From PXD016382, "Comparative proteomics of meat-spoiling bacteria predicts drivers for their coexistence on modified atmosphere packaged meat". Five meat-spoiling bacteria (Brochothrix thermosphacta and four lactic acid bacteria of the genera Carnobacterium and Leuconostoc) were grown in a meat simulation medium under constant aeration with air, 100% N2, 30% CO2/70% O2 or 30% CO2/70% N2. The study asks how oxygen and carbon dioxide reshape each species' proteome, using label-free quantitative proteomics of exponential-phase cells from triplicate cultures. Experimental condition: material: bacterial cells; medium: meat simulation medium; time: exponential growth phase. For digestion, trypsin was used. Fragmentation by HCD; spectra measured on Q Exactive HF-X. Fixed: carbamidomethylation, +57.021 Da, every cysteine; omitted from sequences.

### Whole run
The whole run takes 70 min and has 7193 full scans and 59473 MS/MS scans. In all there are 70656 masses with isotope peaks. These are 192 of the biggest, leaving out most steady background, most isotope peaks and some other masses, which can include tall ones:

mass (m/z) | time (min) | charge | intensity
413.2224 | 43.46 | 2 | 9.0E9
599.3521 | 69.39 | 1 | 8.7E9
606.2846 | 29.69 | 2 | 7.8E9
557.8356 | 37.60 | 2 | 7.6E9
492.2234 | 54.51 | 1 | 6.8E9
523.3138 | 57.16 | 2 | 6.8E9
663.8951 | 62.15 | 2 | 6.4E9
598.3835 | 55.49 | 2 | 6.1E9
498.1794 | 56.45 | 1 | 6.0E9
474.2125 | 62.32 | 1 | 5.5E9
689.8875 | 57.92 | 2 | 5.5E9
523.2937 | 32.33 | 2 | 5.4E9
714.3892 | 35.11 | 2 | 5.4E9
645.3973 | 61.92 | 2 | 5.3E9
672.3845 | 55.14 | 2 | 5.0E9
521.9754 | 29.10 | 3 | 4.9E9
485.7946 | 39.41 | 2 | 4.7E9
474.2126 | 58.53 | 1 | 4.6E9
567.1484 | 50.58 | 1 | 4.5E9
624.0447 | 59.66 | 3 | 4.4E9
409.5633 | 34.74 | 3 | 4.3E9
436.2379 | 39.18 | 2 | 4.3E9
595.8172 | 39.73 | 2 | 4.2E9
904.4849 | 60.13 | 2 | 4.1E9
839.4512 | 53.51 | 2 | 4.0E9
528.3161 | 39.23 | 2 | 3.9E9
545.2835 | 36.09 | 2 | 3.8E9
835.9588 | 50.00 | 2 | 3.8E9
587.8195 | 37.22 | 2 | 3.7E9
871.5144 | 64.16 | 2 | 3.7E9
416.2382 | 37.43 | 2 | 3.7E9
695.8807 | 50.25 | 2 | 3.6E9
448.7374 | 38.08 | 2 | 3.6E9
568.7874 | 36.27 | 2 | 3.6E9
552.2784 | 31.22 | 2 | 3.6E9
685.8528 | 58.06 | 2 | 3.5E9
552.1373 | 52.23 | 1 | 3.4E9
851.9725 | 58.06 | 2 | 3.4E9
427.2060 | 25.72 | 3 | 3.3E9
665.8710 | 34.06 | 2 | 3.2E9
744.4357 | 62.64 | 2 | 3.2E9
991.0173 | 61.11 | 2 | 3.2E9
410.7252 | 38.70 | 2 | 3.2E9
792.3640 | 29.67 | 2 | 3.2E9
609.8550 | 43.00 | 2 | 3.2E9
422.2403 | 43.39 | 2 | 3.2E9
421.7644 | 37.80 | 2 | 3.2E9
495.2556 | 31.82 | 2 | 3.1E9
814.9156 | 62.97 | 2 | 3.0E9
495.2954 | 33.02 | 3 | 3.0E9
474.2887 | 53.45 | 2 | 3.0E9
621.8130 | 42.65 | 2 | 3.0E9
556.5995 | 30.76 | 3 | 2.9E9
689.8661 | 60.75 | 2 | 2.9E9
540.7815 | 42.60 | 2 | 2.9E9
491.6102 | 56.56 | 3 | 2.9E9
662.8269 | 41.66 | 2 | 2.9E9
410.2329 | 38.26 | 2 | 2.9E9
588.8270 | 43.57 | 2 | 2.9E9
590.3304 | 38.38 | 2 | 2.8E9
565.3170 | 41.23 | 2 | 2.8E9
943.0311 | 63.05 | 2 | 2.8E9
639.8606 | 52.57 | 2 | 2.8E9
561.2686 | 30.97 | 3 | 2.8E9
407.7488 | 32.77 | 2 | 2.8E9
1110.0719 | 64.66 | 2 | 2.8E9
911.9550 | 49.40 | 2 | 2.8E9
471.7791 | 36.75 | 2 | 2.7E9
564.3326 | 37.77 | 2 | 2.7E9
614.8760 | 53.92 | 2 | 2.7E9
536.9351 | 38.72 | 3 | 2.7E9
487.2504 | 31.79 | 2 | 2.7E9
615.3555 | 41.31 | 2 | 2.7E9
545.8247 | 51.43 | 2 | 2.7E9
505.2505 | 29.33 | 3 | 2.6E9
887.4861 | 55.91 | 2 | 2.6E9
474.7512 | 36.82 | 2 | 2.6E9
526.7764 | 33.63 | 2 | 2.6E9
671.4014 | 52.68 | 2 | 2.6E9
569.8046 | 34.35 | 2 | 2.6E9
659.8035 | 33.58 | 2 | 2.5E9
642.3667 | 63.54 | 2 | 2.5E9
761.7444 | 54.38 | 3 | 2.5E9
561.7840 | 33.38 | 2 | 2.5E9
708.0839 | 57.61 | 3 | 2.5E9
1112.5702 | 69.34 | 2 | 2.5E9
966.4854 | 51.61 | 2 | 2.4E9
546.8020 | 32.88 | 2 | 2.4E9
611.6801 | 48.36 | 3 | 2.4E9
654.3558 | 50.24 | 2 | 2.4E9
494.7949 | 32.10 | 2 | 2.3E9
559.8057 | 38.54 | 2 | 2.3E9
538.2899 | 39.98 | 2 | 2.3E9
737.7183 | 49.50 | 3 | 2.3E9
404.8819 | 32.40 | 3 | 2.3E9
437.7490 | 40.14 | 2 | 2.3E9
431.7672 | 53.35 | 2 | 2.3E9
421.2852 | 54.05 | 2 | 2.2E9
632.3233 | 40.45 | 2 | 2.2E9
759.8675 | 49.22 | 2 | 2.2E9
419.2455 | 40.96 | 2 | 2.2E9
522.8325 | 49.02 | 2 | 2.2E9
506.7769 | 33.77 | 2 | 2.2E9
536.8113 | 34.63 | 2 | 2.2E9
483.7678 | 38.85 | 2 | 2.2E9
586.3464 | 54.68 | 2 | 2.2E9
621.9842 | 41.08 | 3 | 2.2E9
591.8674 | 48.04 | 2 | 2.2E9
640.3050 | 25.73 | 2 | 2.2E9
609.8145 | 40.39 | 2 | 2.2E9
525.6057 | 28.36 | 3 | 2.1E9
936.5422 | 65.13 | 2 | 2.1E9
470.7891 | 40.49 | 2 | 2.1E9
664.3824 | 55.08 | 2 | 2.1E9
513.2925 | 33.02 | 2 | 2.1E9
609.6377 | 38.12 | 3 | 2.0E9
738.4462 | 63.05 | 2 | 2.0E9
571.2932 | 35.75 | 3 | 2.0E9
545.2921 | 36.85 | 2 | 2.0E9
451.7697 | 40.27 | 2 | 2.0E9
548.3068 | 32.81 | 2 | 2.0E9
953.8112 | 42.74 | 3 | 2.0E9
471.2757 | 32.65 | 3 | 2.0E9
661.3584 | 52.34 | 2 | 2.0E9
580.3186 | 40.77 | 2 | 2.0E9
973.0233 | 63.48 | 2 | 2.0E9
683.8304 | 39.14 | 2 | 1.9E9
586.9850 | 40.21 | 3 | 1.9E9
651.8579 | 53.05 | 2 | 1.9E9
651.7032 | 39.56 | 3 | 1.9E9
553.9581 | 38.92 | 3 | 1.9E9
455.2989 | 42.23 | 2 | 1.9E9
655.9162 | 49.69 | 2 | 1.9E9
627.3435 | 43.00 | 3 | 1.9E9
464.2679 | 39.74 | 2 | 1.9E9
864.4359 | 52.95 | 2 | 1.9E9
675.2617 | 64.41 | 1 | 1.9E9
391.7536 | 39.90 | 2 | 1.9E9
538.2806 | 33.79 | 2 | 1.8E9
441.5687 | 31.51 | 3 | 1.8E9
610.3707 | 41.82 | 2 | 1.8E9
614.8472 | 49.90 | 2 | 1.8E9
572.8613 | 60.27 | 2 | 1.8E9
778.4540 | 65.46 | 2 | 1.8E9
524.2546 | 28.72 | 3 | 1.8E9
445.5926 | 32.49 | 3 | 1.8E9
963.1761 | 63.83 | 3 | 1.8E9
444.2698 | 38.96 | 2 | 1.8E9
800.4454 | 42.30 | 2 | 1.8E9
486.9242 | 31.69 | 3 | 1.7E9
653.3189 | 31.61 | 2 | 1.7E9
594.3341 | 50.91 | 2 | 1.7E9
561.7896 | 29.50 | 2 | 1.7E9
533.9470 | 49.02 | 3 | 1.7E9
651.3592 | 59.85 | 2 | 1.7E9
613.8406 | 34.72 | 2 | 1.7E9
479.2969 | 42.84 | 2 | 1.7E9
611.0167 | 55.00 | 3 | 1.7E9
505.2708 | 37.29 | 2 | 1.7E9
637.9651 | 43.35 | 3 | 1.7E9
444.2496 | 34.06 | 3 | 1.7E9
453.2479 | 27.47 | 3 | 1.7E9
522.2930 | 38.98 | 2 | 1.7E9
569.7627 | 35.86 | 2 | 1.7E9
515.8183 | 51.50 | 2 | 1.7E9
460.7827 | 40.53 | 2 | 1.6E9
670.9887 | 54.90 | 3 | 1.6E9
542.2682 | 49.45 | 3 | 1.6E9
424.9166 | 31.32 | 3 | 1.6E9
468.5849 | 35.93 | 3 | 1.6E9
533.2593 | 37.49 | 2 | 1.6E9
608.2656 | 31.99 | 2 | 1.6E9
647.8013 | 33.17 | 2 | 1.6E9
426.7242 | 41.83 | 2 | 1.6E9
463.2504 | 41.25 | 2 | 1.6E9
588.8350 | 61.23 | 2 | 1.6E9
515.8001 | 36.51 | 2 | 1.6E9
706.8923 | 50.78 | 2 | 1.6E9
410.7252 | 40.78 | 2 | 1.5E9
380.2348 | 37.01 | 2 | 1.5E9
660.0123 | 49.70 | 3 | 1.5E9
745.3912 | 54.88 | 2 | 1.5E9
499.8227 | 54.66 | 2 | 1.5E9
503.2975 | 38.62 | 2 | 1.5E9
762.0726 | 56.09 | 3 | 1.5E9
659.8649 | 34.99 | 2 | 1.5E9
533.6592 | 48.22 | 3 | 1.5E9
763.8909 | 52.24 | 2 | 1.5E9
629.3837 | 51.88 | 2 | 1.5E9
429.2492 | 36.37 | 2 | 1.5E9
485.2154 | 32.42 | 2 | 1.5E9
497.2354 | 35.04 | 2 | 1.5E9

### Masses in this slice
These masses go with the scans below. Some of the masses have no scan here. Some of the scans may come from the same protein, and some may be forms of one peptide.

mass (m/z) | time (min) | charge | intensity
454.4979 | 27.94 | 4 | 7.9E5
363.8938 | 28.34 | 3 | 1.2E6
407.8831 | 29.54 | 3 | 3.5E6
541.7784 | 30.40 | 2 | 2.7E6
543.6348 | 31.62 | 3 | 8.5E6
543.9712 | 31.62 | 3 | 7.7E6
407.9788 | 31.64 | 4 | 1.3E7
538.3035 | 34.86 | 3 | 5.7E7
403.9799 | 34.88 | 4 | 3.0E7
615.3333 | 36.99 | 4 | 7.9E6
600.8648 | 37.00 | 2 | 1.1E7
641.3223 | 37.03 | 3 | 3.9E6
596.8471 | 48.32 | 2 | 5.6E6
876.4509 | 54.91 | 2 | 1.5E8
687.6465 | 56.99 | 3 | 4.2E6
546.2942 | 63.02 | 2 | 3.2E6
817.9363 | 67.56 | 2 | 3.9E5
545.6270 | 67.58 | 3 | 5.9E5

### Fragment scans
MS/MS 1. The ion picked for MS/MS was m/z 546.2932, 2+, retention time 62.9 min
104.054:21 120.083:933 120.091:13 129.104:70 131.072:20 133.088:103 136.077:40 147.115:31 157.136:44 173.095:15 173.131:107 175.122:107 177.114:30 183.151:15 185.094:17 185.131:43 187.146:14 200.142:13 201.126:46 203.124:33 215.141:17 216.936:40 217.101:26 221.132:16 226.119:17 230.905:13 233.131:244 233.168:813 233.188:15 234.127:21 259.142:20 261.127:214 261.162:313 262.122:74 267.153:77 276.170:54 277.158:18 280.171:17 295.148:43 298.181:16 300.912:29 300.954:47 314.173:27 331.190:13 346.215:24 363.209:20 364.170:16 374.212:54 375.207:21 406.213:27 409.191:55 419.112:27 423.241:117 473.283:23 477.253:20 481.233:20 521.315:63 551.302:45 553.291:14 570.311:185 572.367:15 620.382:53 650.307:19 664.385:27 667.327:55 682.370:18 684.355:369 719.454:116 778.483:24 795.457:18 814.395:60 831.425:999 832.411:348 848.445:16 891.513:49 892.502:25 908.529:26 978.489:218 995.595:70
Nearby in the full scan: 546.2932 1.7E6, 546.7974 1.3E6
Assignments: 175.122 is y(1), 276.170 is y(2), 423.241 is y(3), 570.311 is y(4), 684.355 is y(5), 831.425 is y(6), 978.489 is y(7), 261.162 is b(2), 259.142 is y(2)-NH3, 406.213 is y(3)-NH3, 667.327 is y(5)-NH3, 814.395 is y(6)-NH3, 481.233 is y(7)-NH3++, 233.168 is a(2), 234.127 is internal FN-CO, 262.122 is internal FN, 267.153 is internal FF-CO, 295.148 is internal FF, 409.191 is internal FFN, 120.083 is imm(F)
Suggested sequence: LFFNFFTR [99%]
From: Mga helix-turn-helix domain-containing protein (CKN69_03990, A0A7Z8D029)

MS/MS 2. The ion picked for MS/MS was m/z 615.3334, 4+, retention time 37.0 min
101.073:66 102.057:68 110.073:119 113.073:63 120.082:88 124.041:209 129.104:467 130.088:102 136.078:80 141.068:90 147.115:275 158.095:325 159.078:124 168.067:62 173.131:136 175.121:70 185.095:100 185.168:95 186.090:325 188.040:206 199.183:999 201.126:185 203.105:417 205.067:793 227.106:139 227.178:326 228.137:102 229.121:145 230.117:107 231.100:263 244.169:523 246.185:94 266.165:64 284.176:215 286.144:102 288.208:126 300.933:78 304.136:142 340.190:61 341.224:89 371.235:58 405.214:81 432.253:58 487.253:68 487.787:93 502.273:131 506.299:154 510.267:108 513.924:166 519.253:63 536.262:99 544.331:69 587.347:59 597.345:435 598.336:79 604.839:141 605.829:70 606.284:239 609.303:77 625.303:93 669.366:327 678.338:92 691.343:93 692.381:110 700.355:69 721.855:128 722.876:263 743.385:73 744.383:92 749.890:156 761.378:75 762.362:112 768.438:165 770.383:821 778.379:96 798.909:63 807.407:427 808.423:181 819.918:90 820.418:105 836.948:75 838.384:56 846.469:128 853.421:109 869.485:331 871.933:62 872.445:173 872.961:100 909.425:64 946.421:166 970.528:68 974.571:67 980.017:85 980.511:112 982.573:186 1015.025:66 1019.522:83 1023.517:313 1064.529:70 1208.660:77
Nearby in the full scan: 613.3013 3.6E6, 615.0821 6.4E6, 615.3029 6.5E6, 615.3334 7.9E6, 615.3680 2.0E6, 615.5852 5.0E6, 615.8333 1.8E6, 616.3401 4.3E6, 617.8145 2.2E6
Assignments: nothing assigned
Suggested sequence: no reliable match

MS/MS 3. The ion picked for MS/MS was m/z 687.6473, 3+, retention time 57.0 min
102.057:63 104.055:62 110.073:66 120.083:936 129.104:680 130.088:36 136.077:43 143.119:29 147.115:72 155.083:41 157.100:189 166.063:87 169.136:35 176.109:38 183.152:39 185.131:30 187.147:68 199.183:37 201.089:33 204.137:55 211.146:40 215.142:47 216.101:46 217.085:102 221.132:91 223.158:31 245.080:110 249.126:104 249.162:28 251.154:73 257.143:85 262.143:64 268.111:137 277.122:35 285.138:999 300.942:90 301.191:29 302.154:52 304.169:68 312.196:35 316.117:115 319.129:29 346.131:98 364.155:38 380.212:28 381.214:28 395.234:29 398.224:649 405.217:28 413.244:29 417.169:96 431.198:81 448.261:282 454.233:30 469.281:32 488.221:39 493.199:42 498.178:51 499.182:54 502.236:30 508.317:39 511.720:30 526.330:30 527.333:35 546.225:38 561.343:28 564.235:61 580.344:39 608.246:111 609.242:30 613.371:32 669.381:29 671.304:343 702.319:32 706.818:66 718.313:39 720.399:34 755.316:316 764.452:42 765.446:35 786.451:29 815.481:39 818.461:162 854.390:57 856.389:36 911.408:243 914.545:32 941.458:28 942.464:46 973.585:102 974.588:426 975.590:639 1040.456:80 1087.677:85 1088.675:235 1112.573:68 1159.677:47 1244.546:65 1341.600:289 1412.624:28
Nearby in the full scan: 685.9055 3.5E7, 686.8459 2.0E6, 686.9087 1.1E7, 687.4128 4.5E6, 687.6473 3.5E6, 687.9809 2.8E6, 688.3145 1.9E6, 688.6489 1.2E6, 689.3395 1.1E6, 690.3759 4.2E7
Assignments: nothing assigned
Suggested sequence: unknown

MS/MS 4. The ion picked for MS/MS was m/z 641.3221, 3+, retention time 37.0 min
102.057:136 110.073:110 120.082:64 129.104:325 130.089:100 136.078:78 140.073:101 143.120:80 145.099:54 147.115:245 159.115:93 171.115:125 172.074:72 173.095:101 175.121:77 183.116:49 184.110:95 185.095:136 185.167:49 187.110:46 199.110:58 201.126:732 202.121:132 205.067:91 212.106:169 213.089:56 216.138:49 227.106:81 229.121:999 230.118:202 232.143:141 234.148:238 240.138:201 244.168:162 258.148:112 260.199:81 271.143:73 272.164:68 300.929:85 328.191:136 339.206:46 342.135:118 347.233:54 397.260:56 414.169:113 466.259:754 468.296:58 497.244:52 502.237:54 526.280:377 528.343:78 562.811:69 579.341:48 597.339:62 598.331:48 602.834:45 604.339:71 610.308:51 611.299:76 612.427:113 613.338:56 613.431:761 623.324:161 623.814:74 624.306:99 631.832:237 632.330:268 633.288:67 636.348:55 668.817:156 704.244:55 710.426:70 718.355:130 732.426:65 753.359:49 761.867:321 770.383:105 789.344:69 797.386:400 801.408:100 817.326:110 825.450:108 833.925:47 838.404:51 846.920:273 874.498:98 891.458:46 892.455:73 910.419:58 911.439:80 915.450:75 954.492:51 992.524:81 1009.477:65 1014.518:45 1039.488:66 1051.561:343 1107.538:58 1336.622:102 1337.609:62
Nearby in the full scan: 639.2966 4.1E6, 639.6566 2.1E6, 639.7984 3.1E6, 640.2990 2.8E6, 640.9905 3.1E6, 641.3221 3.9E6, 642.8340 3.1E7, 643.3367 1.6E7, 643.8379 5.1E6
Assignments: 147.115 is y(1), 234.148 is y(2), 347.233 is y(3), 604.339 is y(5), 992.524 is y(8), 1107.538 is y(9), 611.299 is y(10)++, 1336.622 is y(11), 668.817 is y(11)++, 718.355 is y(12)++, 761.867 is y(13)++, 797.386 is y(14)++, 846.920 is y(15)++, 911.439 is y(16)++, 229.121 is b(2), 328.191 is b(3), 129.104 is y(1)-H2O, 130.089 is y(1)-NH3, 216.138 is y(2)-H2O, 753.359 is y(13)-NH3++, 838.404 is y(15)-NH3++, 201.126 is a(2), 240.138 is internal VAS-H2O, 258.148 is internal VAS, 102.057 is imm(E)
Suggested sequence: VEVASVDNDEMKEQISK as its M+1 isotope [99%]
From: Mga helix-turn-helix domain-containing protein (CKN69_03990, A0A7Z8D029)

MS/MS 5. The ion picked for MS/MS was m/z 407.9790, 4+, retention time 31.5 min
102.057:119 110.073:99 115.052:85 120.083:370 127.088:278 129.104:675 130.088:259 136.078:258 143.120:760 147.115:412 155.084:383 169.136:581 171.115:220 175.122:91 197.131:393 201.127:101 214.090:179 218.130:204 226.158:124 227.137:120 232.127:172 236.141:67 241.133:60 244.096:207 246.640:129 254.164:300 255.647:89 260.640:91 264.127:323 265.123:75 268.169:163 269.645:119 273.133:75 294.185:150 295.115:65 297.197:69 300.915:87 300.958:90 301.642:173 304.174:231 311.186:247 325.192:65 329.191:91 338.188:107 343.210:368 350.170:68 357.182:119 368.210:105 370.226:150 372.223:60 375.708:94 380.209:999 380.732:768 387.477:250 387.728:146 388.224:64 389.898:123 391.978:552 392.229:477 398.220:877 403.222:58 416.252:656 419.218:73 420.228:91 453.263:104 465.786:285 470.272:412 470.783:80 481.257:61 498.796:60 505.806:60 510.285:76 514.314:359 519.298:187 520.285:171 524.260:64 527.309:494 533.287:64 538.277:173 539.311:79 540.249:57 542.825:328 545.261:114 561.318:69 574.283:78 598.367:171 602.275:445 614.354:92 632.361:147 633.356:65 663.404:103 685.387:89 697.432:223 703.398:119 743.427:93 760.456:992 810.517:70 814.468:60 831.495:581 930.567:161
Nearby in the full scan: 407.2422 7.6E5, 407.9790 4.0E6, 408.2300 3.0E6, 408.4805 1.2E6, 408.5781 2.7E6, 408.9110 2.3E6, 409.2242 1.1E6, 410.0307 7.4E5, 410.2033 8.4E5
Assignments: 147.115 is y(1), 294.185 is y(2), 197.131 is y(3)++, 663.404 is y(5), 760.456 is y(6), 380.732 is y(6)++, 831.495 is y(7), 416.252 is y(7)++, 930.567 is y(8), 465.786 is y(8)++, 514.314 is y(9)++, 343.210 is y(9)+++, 542.825 is y(10)++, 254.164 is b(2), 311.186 is b(3), 398.220 is b(4), 545.261 is b(5), 273.133 is b(5)++, 602.275 is b(6), 301.642 is b(6)++, 350.170 is b(7)++, 129.104 is y(1)-H2O, 130.088 is y(1)-NH3, 743.427 is y(6)-NH3, 372.223 is y(6)-NH3++, 814.468 is y(7)-NH3, 380.209 is b(4)-H2O, 481.257 is b(5)-CH4SO, 264.127 is b(5)-H2O++, 538.277 is b(6)-CH4SO, 370.226 is a(4), 574.283 is a(6), 391.978 is precursor-CH4SO++++, 127.088 is internal PG-CO, 143.120 is internal VA-CO, 155.084 is internal PG, 171.115 is internal VA, 268.169 is internal PVA, 325.192 is internal GPVA, 368.210 is internal PNR, 120.083 is imm(F), 392.229 is precursor-CH4SO++++ iso1
Suggested sequence: RPGSM(ox)GPVAPNRVFK [99%]
From: Large ribosomal subunit protein uL3 (rplC, A0A2R7ZTX4)

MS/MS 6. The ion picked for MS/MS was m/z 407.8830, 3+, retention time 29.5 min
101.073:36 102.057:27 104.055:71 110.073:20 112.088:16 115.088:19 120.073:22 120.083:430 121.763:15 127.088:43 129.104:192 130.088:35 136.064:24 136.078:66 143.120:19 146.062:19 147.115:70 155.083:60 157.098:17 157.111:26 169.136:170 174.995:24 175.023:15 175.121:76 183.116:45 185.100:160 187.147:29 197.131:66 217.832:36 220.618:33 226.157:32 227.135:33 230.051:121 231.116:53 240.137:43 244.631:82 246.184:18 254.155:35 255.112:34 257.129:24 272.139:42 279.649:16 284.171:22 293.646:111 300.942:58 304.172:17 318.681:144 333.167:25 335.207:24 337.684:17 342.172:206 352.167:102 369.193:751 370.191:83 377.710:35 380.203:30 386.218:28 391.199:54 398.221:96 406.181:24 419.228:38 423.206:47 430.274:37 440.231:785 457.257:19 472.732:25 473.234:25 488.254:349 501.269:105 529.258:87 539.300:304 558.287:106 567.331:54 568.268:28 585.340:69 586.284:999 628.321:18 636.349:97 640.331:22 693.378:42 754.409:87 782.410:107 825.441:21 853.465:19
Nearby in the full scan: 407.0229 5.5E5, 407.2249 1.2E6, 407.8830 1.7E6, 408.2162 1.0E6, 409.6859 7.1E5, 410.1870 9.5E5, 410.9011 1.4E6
Assignments: 175.121 is y(1), 272.139 is y(2), 369.193 is y(3), 185.100 is y(3)++, 440.231 is y(4), 220.618 is y(4)++, 539.300 is y(5), 636.349 is y(6), 318.681 is y(6)++, 693.378 is y(7), 398.221 is b(4), 529.258 is b(5), 586.284 is b(6), 293.646 is b(6)++, 342.172 is b(7)++, 782.410 is b(8), 157.111 is y(1)-H2O, 255.112 is y(2)-NH3, 352.167 is y(3)-NH3, 423.206 is y(4)-NH3, 568.268 is b(6)-H2O, 333.167 is b(7)-H2O++, 501.269 is a(5), 558.287 is a(6), 754.409 is a(8), 127.088 is internal PG-CO, 155.083 is internal PG, 169.136 is internal PV-CO, 197.131 is internal PV, 254.155 is internal GPV, 104.055 is imm(M), 112.088 is imm(R-NH3)
Suggested sequence: RPGSMGPVAPN(-nh3)R [75%]
From: Large ribosomal subunit protein uL3 (rplC, A0A2R7ZTX4), if the peptide is right

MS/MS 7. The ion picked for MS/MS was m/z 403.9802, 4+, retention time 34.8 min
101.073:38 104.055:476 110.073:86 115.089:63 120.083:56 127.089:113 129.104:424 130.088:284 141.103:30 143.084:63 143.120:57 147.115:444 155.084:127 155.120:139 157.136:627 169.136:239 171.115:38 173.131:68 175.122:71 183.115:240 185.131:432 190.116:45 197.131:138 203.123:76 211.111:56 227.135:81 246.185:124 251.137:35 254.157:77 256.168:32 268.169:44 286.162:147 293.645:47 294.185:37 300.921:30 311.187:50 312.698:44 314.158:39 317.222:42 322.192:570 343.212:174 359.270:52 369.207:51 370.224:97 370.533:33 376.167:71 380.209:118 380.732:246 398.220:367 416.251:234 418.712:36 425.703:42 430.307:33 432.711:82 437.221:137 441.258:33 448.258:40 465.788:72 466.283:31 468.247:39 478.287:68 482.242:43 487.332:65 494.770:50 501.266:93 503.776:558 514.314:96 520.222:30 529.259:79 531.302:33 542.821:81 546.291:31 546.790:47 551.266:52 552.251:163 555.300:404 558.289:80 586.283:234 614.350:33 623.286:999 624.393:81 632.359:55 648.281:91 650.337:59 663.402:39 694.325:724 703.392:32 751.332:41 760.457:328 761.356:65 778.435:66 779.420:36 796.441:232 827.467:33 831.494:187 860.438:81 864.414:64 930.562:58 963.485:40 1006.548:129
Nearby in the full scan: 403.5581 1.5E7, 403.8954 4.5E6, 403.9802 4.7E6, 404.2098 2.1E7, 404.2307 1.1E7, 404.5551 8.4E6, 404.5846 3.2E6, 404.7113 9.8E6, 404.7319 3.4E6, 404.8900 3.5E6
Compared with scan 5, this peptide measures about 16.00 Da lighter. The peaks in common include scan 5's y(6)++, y(7), y(7)++, y(8), y(8)++, y(9)++, y(9)+++ and y(10)++. Moved by the same mass, divided by the ion's charge: scan 5's b(5) to 529.259, b(6) to 586.283, b(6)++ to 293.645.
Assignments: 147.115 is y(1), 294.185 is y(2), 197.131 is y(3)++, 663.402 is y(5), 760.457 is y(6), 380.732 is y(6)++, 254.157 is y(6)+++, 831.494 is y(7), 416.251 is y(7)++, 930.562 is y(8), 465.788 is y(8)++, 514.314 is y(9)++, 343.212 is y(9)+++, 542.821 is y(10)++, 311.187 is b(3), 398.220 is b(4), 529.259 is b(5), 586.283 is b(6), 293.645 is b(6)++, 129.104 is y(1)-H2O, 130.088 is y(1)-NH3, 380.209 is b(4)-H2O, 418.712 is b(9)-NH3++, 370.224 is a(4), 501.266 is a(5), 558.289 is a(6), 268.169 is internal PVA, 614.350 is internal PNRVF, 104.055 is imm(M), 120.083 is imm(F)
Suggested sequence: RPGSMGPVAPNRVFK [99%]
From: Large ribosomal subunit protein uL3 (rplC, A0A2R7ZTX4)

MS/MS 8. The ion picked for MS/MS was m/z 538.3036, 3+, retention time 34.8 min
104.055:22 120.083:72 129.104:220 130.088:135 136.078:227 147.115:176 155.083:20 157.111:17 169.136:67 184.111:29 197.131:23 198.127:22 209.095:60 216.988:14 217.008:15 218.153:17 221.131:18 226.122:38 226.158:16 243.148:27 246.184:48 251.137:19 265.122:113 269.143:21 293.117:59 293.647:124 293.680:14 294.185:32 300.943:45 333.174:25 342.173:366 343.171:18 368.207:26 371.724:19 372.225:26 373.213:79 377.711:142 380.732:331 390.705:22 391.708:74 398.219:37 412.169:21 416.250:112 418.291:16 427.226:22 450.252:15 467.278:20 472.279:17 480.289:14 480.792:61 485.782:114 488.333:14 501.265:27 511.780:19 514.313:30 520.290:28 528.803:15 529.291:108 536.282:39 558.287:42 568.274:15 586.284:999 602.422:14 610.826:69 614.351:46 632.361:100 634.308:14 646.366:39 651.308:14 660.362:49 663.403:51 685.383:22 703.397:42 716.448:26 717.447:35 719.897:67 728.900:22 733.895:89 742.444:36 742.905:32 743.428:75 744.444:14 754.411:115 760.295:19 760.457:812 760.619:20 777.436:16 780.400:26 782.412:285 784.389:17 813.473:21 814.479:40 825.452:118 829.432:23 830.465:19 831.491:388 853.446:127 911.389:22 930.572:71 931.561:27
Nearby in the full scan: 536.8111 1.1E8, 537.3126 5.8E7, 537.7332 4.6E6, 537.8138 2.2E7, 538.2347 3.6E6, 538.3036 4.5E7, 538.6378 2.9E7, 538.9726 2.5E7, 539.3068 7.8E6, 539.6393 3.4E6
The same neutral mass as scan 7, at another charge and at about the same time. The peaks in common include that scan's y(3)++, y(5), y(6), y(6)++, y(7), y(7)++, y(8) and y(9)++.
Assignments: 147.115 is y(1), 294.185 is y(2), 197.131 is y(3)++, 663.403 is y(5), 760.457 is y(6), 380.732 is y(6)++, 831.491 is y(7), 416.250 is y(7)++, 930.572 is y(8), 514.313 is y(9)++, 728.900 is y(14)++, 398.219 is b(4), 586.284 is b(6), 293.647 is b(6)++, 342.173 is b(7)++, 782.412 is b(8), 391.708 is b(8)++, 853.446 is b(9), 427.226 is b(9)++, 610.826 is b(12)++, 660.362 is b(13)++, 733.895 is b(14)++, 129.104 is y(1)-H2O, 130.088 is y(1)-NH3, 743.428 is y(6)-NH3, 719.897 is y(14)-H2O++, 568.274 is b(6)-H2O, 558.287 is a(6), 754.411 is a(8), 825.452 is a(9), 155.083 is internal PG, 368.207 is internal PNR, 467.278 is internal PNRV, 614.351 is internal PNRVF, 104.055 is imm(M), 120.083 is imm(F)
Suggested sequence: RPGSMGPVAPNRVFK [99%]
From: Large ribosomal subunit protein uL3 (rplC, A0A2R7ZTX4)

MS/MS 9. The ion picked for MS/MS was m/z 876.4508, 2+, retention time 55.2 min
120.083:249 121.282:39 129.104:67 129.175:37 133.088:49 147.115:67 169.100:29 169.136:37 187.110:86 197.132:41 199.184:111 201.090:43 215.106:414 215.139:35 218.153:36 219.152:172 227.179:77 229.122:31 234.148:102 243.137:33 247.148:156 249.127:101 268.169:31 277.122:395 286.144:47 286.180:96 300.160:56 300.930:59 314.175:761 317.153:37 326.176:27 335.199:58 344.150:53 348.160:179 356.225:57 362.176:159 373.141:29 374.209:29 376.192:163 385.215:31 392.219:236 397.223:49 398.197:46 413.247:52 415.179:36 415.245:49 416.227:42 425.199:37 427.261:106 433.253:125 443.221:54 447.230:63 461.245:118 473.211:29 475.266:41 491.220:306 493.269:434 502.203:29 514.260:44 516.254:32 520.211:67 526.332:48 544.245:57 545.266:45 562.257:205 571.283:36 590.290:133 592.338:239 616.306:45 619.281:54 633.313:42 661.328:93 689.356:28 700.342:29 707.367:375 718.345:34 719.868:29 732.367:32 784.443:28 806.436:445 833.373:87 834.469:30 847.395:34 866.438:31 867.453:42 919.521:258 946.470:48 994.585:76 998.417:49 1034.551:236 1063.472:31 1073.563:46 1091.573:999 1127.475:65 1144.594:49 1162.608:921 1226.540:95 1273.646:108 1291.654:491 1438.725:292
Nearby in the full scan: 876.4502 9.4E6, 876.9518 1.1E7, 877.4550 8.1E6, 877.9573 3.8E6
Assignments: 147.115 is y(1), 234.148 is y(2), 335.199 is y(3), 392.219 is y(4), 493.269 is y(5), 592.338 is y(6), 707.367 is y(7), 806.436 is y(8), 919.521 is y(9), 1034.551 is y(10), 1091.573 is y(11), 1162.608 is y(12), 1291.654 is y(13), 1438.725 is y(14), 719.868 is y(14)++, 215.106 is b(2), 314.175 is b(3), 461.245 is b(4), 590.290 is b(5), 661.328 is b(6), 718.345 is b(7), 833.373 is b(8), 946.470 is b(9), 129.104 is y(1)-H2O, 374.209 is y(4)-H2O, 689.356 is y(7)-H2O, 1073.563 is y(11)-H2O, 1144.594 is y(12)-H2O, 1273.646 is y(13)-H2O, 700.342 is b(7)-H2O, 187.110 is a(2), 286.180 is a(3), 433.253 is a(4), 867.453 is precursor-H2O++, 201.090 is internal EA, 219.152 is internal VF-CO, 229.122 is internal DI, 247.148 is internal VF, 249.127 is internal FE-CO, 277.122 is internal FE, 286.144 is internal GDI, 348.160 is internal FEA, 362.176 is internal DVF, 373.141 is internal EAGD, 376.192 is internal VFE, 385.215 is internal GDIV, 427.261 is internal IVDV, 443.221 is internal DIVD, 447.230 is internal VFEA, 491.220 is internal DVFE, 120.083 is imm(F)
Suggested sequence: VDVFEAGDIVDVTGTSK [99%]
From: Large ribosomal subunit protein uL3 (rplC, A0A2R7ZTX4)

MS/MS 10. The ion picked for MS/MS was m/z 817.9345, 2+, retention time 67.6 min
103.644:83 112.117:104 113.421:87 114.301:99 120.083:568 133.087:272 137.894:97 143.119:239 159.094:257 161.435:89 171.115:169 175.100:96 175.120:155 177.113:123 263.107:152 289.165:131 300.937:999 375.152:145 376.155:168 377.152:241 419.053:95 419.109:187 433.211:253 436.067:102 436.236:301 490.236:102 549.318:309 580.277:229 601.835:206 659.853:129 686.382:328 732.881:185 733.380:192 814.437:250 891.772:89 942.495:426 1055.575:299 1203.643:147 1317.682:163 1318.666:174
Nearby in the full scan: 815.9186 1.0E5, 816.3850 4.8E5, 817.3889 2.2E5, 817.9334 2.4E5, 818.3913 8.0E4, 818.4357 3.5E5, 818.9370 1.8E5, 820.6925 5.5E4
Assignments: 175.120 is y(1), 289.165 is y(2), 436.236 is y(3), 549.318 is y(4), 686.382 is y(5), 814.437 is y(6), 942.495 is y(7), 1055.575 is y(8), 601.835 is y(9)++, 1317.682 is y(10), 732.881 is y(11)++, 171.115 is b(2), 433.211 is b(4), 580.277 is b(5), 143.119 is a(2), 263.107 is internal FD, 120.083 is imm(F), 733.380 is y(11)++ iso1
Suggested sequence: GLFDFIQQHLFNR [99%]
From: Mga helix-turn-helix domain-containing protein (CKN69_03990, A0A7Z8D029)

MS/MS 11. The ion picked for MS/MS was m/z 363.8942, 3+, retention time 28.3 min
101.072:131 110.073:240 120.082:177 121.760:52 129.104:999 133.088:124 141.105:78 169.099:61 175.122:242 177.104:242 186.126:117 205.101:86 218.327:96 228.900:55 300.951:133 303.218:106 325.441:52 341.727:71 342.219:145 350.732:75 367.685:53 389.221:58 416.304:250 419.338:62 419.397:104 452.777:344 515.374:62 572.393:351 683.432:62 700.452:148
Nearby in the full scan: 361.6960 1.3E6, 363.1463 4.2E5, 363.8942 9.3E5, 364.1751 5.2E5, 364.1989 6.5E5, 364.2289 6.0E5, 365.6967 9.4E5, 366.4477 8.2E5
Assignments: 175.122 is y(1), 303.218 is y(2), 416.304 is y(3), 515.374 is y(4), 572.393 is y(5), 700.452 is y(6), 350.732 is y(6)++, 452.777 is y(8)++, 186.126 is b(2), 683.432 is y(6)-NH3, 342.219 is y(6)-NH3++, 169.099 is b(2)-NH3, 177.104 is internal GF-CO, 205.101 is internal GF, 101.072 is imm(Q), 120.082 is imm(F)
Suggested sequence: GKGFQGVIKR [99%]
From: Large ribosomal subunit protein uL3 (rplC, A0A2R7ZTX4)

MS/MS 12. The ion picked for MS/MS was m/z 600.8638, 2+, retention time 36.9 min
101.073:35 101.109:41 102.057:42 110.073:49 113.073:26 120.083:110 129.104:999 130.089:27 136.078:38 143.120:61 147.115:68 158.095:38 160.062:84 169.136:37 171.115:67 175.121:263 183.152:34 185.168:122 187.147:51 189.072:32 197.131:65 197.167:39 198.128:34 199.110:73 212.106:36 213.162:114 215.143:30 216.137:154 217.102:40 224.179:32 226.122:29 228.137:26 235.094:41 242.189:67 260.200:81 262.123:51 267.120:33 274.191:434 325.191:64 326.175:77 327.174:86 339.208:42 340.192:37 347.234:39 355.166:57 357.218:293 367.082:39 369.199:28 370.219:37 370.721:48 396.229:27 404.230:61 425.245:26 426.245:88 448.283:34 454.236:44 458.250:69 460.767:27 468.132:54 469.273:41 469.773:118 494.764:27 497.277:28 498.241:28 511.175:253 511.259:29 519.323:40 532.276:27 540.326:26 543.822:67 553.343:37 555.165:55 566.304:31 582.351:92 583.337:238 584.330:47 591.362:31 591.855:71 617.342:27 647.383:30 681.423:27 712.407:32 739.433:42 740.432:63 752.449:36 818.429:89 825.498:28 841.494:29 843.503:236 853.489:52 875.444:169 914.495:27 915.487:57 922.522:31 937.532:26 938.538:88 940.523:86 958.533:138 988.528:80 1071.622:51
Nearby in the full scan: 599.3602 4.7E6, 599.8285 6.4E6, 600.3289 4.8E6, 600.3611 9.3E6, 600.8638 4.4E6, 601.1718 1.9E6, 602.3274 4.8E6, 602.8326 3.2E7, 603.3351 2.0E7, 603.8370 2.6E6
Assignments: 260.200 is y(2), 347.234 is y(3), 448.283 is y(4), 519.323 is y(5), 647.383 is y(6), 843.503 is y(8), 958.533 is y(9), 1071.622 is y(10), 242.189 is b(2), 357.218 is b(3), 553.343 is b(5), 752.449 is b(7), 853.489 is b(8), 940.523 is b(9), 825.498 is y(8)-H2O, 224.179 is b(2)-H2O, 339.208 is b(3)-H2O, 340.192 is b(3)-NH3, 922.522 is b(9)-H2O, 101.109 is a(1), 591.362 is precursor-H2O++, 591.855 is precursor-NH3++, 101.073 is imm(Q)
Suggested sequence: KLDPVQATSKI as its M+1 isotope [99%]
From: Amino acid ABC transporter permease (CKN69_10925, A0A2R8A0Q1)

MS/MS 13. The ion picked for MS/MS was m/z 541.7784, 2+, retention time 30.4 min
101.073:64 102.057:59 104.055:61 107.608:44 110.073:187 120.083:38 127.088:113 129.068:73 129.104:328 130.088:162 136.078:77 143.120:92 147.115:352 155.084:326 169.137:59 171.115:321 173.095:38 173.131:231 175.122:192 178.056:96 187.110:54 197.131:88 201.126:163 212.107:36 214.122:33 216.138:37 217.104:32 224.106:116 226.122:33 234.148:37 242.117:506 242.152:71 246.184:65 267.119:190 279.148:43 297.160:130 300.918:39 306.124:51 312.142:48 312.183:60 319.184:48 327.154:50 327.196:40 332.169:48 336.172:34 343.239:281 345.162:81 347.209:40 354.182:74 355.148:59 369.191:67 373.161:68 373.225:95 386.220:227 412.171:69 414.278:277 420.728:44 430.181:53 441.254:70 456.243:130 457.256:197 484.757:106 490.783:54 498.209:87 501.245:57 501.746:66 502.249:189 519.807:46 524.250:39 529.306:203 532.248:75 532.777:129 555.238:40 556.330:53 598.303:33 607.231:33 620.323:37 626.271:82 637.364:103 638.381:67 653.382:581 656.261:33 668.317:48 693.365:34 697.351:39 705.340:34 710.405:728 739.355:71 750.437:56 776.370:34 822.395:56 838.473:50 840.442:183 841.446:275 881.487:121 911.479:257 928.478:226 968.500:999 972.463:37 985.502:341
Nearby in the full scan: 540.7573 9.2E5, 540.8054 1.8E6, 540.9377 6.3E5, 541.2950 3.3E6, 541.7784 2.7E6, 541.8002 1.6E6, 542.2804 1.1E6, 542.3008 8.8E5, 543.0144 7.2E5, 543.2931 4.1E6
Assignments: 175.122 is y(1), 386.220 is y(3), 457.256 is y(4), 556.330 is y(5), 653.382 is y(6), 327.196 is y(6)++, 710.405 is y(7), 841.446 is y(8), 928.478 is y(9), 985.502 is y(10), 155.084 is b(2), 242.117 is b(3), 373.161 is b(4), 430.181 is b(5), 369.191 is y(3)-NH3, 224.106 is b(3)-H2O, 355.148 is b(4)-H2O, 412.171 is b(5)-H2O, 127.088 is a(2), 214.122 is a(3), 345.162 is a(4), 532.777 is precursor-H2O++, 104.055 is imm(M)
Suggested sequence: PGSMGPVAPNR [99%]
From: Large ribosomal subunit protein uL3 (rplC, A0A2R7ZTX4)

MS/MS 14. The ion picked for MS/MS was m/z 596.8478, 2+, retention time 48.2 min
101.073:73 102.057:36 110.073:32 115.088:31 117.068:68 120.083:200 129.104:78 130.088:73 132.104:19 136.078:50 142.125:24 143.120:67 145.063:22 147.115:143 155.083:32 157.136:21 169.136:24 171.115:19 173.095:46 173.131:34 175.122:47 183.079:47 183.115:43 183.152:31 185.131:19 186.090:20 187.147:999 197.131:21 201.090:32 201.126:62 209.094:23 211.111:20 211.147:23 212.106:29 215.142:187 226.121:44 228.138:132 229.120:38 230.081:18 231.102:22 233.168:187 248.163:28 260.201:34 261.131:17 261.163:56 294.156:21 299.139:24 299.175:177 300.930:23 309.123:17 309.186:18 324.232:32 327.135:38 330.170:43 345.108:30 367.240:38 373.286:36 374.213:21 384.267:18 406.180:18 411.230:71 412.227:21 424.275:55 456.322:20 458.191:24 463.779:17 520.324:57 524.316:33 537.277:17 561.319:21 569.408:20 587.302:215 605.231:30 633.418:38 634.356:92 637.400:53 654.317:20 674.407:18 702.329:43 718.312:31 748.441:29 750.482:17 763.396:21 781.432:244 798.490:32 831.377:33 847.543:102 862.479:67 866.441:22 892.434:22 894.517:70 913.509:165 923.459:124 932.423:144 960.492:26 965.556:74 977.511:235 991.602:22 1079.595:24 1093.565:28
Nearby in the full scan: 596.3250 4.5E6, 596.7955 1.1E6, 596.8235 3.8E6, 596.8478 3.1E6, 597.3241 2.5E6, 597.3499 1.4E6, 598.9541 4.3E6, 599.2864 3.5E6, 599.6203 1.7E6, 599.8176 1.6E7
Assignments: 175.122 is y(1), 634.356 is y(6), 781.432 is y(7), 894.517 is y(8), 965.556 is y(9), 1079.595 is y(10), 228.138 is b(2), 299.175 is b(3), 211.111 is b(2)-NH3, 120.083 is imm(F)
Suggested sequence: INAIFGTSTIR [95%]
From: Mga helix-turn-helix domain-containing protein (CKN69_03990, A0A7Z8D029)
Probable co-eluting peptide: EAGSPLLIYTK/2 at m/z 596.34, with 147.115 is y(1), 201.090 is b(2), 248.163 is y(2), 411.230 is y(3), 524.316 is y(4), 637.400 is y(5), 750.482 is y(6), 847.543 is y(7), 991.602 is y(9)

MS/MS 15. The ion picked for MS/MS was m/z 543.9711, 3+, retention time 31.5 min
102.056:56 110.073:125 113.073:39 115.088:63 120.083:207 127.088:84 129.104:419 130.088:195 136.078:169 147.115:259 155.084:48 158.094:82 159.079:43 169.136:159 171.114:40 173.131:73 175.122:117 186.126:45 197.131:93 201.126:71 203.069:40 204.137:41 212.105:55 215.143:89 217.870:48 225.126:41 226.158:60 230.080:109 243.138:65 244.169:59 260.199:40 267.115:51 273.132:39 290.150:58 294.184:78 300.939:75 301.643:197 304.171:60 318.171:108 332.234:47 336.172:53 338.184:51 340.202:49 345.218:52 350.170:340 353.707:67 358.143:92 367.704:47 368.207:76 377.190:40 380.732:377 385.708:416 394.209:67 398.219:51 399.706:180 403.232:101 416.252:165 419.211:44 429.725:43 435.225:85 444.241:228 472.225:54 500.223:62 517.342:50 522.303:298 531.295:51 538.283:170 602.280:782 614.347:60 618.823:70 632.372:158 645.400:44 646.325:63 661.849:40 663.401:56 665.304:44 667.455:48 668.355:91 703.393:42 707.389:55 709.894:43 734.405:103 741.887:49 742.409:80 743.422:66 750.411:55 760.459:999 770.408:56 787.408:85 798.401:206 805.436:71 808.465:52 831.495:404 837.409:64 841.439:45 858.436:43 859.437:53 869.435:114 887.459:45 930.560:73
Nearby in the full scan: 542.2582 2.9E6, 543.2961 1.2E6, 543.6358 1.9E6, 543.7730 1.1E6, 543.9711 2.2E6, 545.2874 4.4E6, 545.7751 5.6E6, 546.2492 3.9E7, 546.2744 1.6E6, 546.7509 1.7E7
Assignments: 147.115 is y(1), 294.184 is y(2), 197.131 is y(3)++, 663.401 is y(5), 760.459 is y(6), 380.732 is y(6)++, 831.495 is y(7), 416.252 is y(7)++, 930.560 is y(8), 398.219 is b(4), 273.132 is b(5)++, 602.280 is b(6), 301.643 is b(6)++, 350.170 is b(7)++, 798.401 is b(8), 399.706 is b(8)++, 869.435 is b(9), 435.225 is b(9)++, 618.823 is b(12)++, 668.355 is b(13)++, 741.887 is b(14)++, 129.104 is y(1)-H2O, 130.088 is y(1)-NH3, 743.422 is y(6)-NH3, 538.283 is b(6)-CH4SO, 734.405 is b(8)-CH4SO, 805.436 is b(9)-CH4SO, 770.408 is a(8), 522.303 is precursor-CH4SO+++, 127.088 is internal PG-CO, 155.084 is internal PG, 171.114 is internal VA, 212.105 is internal PN, 368.207 is internal PNR, 614.347 is internal PNRVF, 120.083 is imm(F)
Suggested sequence: RPGSM(ox)GPVAPNRVFK as its M+1 isotope [98%]
From: Large ribosomal subunit protein uL3 (rplC, A0A2R7ZTX4)

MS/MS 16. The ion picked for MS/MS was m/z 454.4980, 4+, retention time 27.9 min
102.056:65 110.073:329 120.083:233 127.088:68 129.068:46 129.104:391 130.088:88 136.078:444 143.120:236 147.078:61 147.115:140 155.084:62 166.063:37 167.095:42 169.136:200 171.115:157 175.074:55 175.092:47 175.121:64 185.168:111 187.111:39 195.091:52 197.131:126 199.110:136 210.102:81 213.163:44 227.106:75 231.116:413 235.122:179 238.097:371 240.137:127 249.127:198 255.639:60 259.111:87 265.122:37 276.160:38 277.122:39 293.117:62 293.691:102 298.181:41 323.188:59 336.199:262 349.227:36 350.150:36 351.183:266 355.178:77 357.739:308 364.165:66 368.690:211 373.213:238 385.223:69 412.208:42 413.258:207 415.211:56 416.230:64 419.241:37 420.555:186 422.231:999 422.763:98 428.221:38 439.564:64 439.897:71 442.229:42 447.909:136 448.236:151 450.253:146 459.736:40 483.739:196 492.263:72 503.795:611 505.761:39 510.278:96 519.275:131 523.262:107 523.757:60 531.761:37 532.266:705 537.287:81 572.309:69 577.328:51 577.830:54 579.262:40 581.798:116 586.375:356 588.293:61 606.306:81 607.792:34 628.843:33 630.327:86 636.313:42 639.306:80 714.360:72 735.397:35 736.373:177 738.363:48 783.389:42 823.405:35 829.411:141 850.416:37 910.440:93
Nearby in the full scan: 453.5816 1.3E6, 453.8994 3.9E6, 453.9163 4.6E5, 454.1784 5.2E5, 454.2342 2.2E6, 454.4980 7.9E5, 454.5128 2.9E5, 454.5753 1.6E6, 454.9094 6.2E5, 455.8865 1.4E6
Assignments: nothing assigned
Suggested sequence: none found

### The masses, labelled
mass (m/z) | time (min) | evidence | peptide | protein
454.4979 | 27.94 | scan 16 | not assigned | -
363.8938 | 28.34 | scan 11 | GKGFQGVIKR | rplC
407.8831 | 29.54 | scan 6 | RPGSMGPVAPN(-nh3)R (uncertain) | rplC, if the peptide is right
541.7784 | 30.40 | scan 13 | PGSMGPVAPNR | rplC
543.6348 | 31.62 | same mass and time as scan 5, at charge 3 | RPGSM(ox)GPVAPNRVFK | rplC
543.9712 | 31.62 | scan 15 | RPGSM(ox)GPVAPNRVFK as its M+1 isotope | rplC
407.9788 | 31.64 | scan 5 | RPGSM(ox)GPVAPNRVFK | rplC
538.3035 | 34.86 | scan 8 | RPGSMGPVAPNRVFK | rplC
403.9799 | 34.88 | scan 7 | RPGSMGPVAPNRVFK | rplC
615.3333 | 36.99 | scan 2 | not assigned | -
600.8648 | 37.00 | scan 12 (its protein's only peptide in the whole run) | KLDPVQATSKI as its M+1 isotope | Amino acid ABC transporter permease (A0A2R8A0Q1) (rests on one peptide)
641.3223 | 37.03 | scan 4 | VEVASVDNDEMKEQISK as its M+1 isotope | Mga helix-turn-helix domain-containing protein (A0A7Z8D029)
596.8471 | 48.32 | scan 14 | INAIFGTSTIR | Mga helix-turn-helix domain-containing protein (A0A7Z8D029)
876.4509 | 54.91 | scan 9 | VDVFEAGDIVDVTGTSK | rplC
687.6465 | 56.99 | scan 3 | not assigned | -
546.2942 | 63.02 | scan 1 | LFFNFFTR | Mga helix-turn-helix domain-containing protein (A0A7Z8D029)
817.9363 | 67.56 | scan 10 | GLFDFIQQHLFNR | Mga helix-turn-helix domain-containing protein (A0A7Z8D029)
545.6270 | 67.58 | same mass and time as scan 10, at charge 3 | GLFDFIQQHLFNR | Mga helix-turn-helix domain-containing protein (A0A7Z8D029)

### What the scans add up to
- Scans 1, 4, 10 and 14: 4 peptides of Mga helix-turn-helix domain-containing protein (CKN69_03990, A0A7Z8D029). These scans cover residues 274-298, 439-449 and 488-500 of its 504 residues.
- Scans 5, 7, 8, 9, 11, 13 and 15: 4 peptides of Large ribosomal subunit protein uL3 (rplC, A0A2R7ZTX4). These scans cover residues 99-125 and 142-156 of its 211 residues. Scan 6 may belong here too.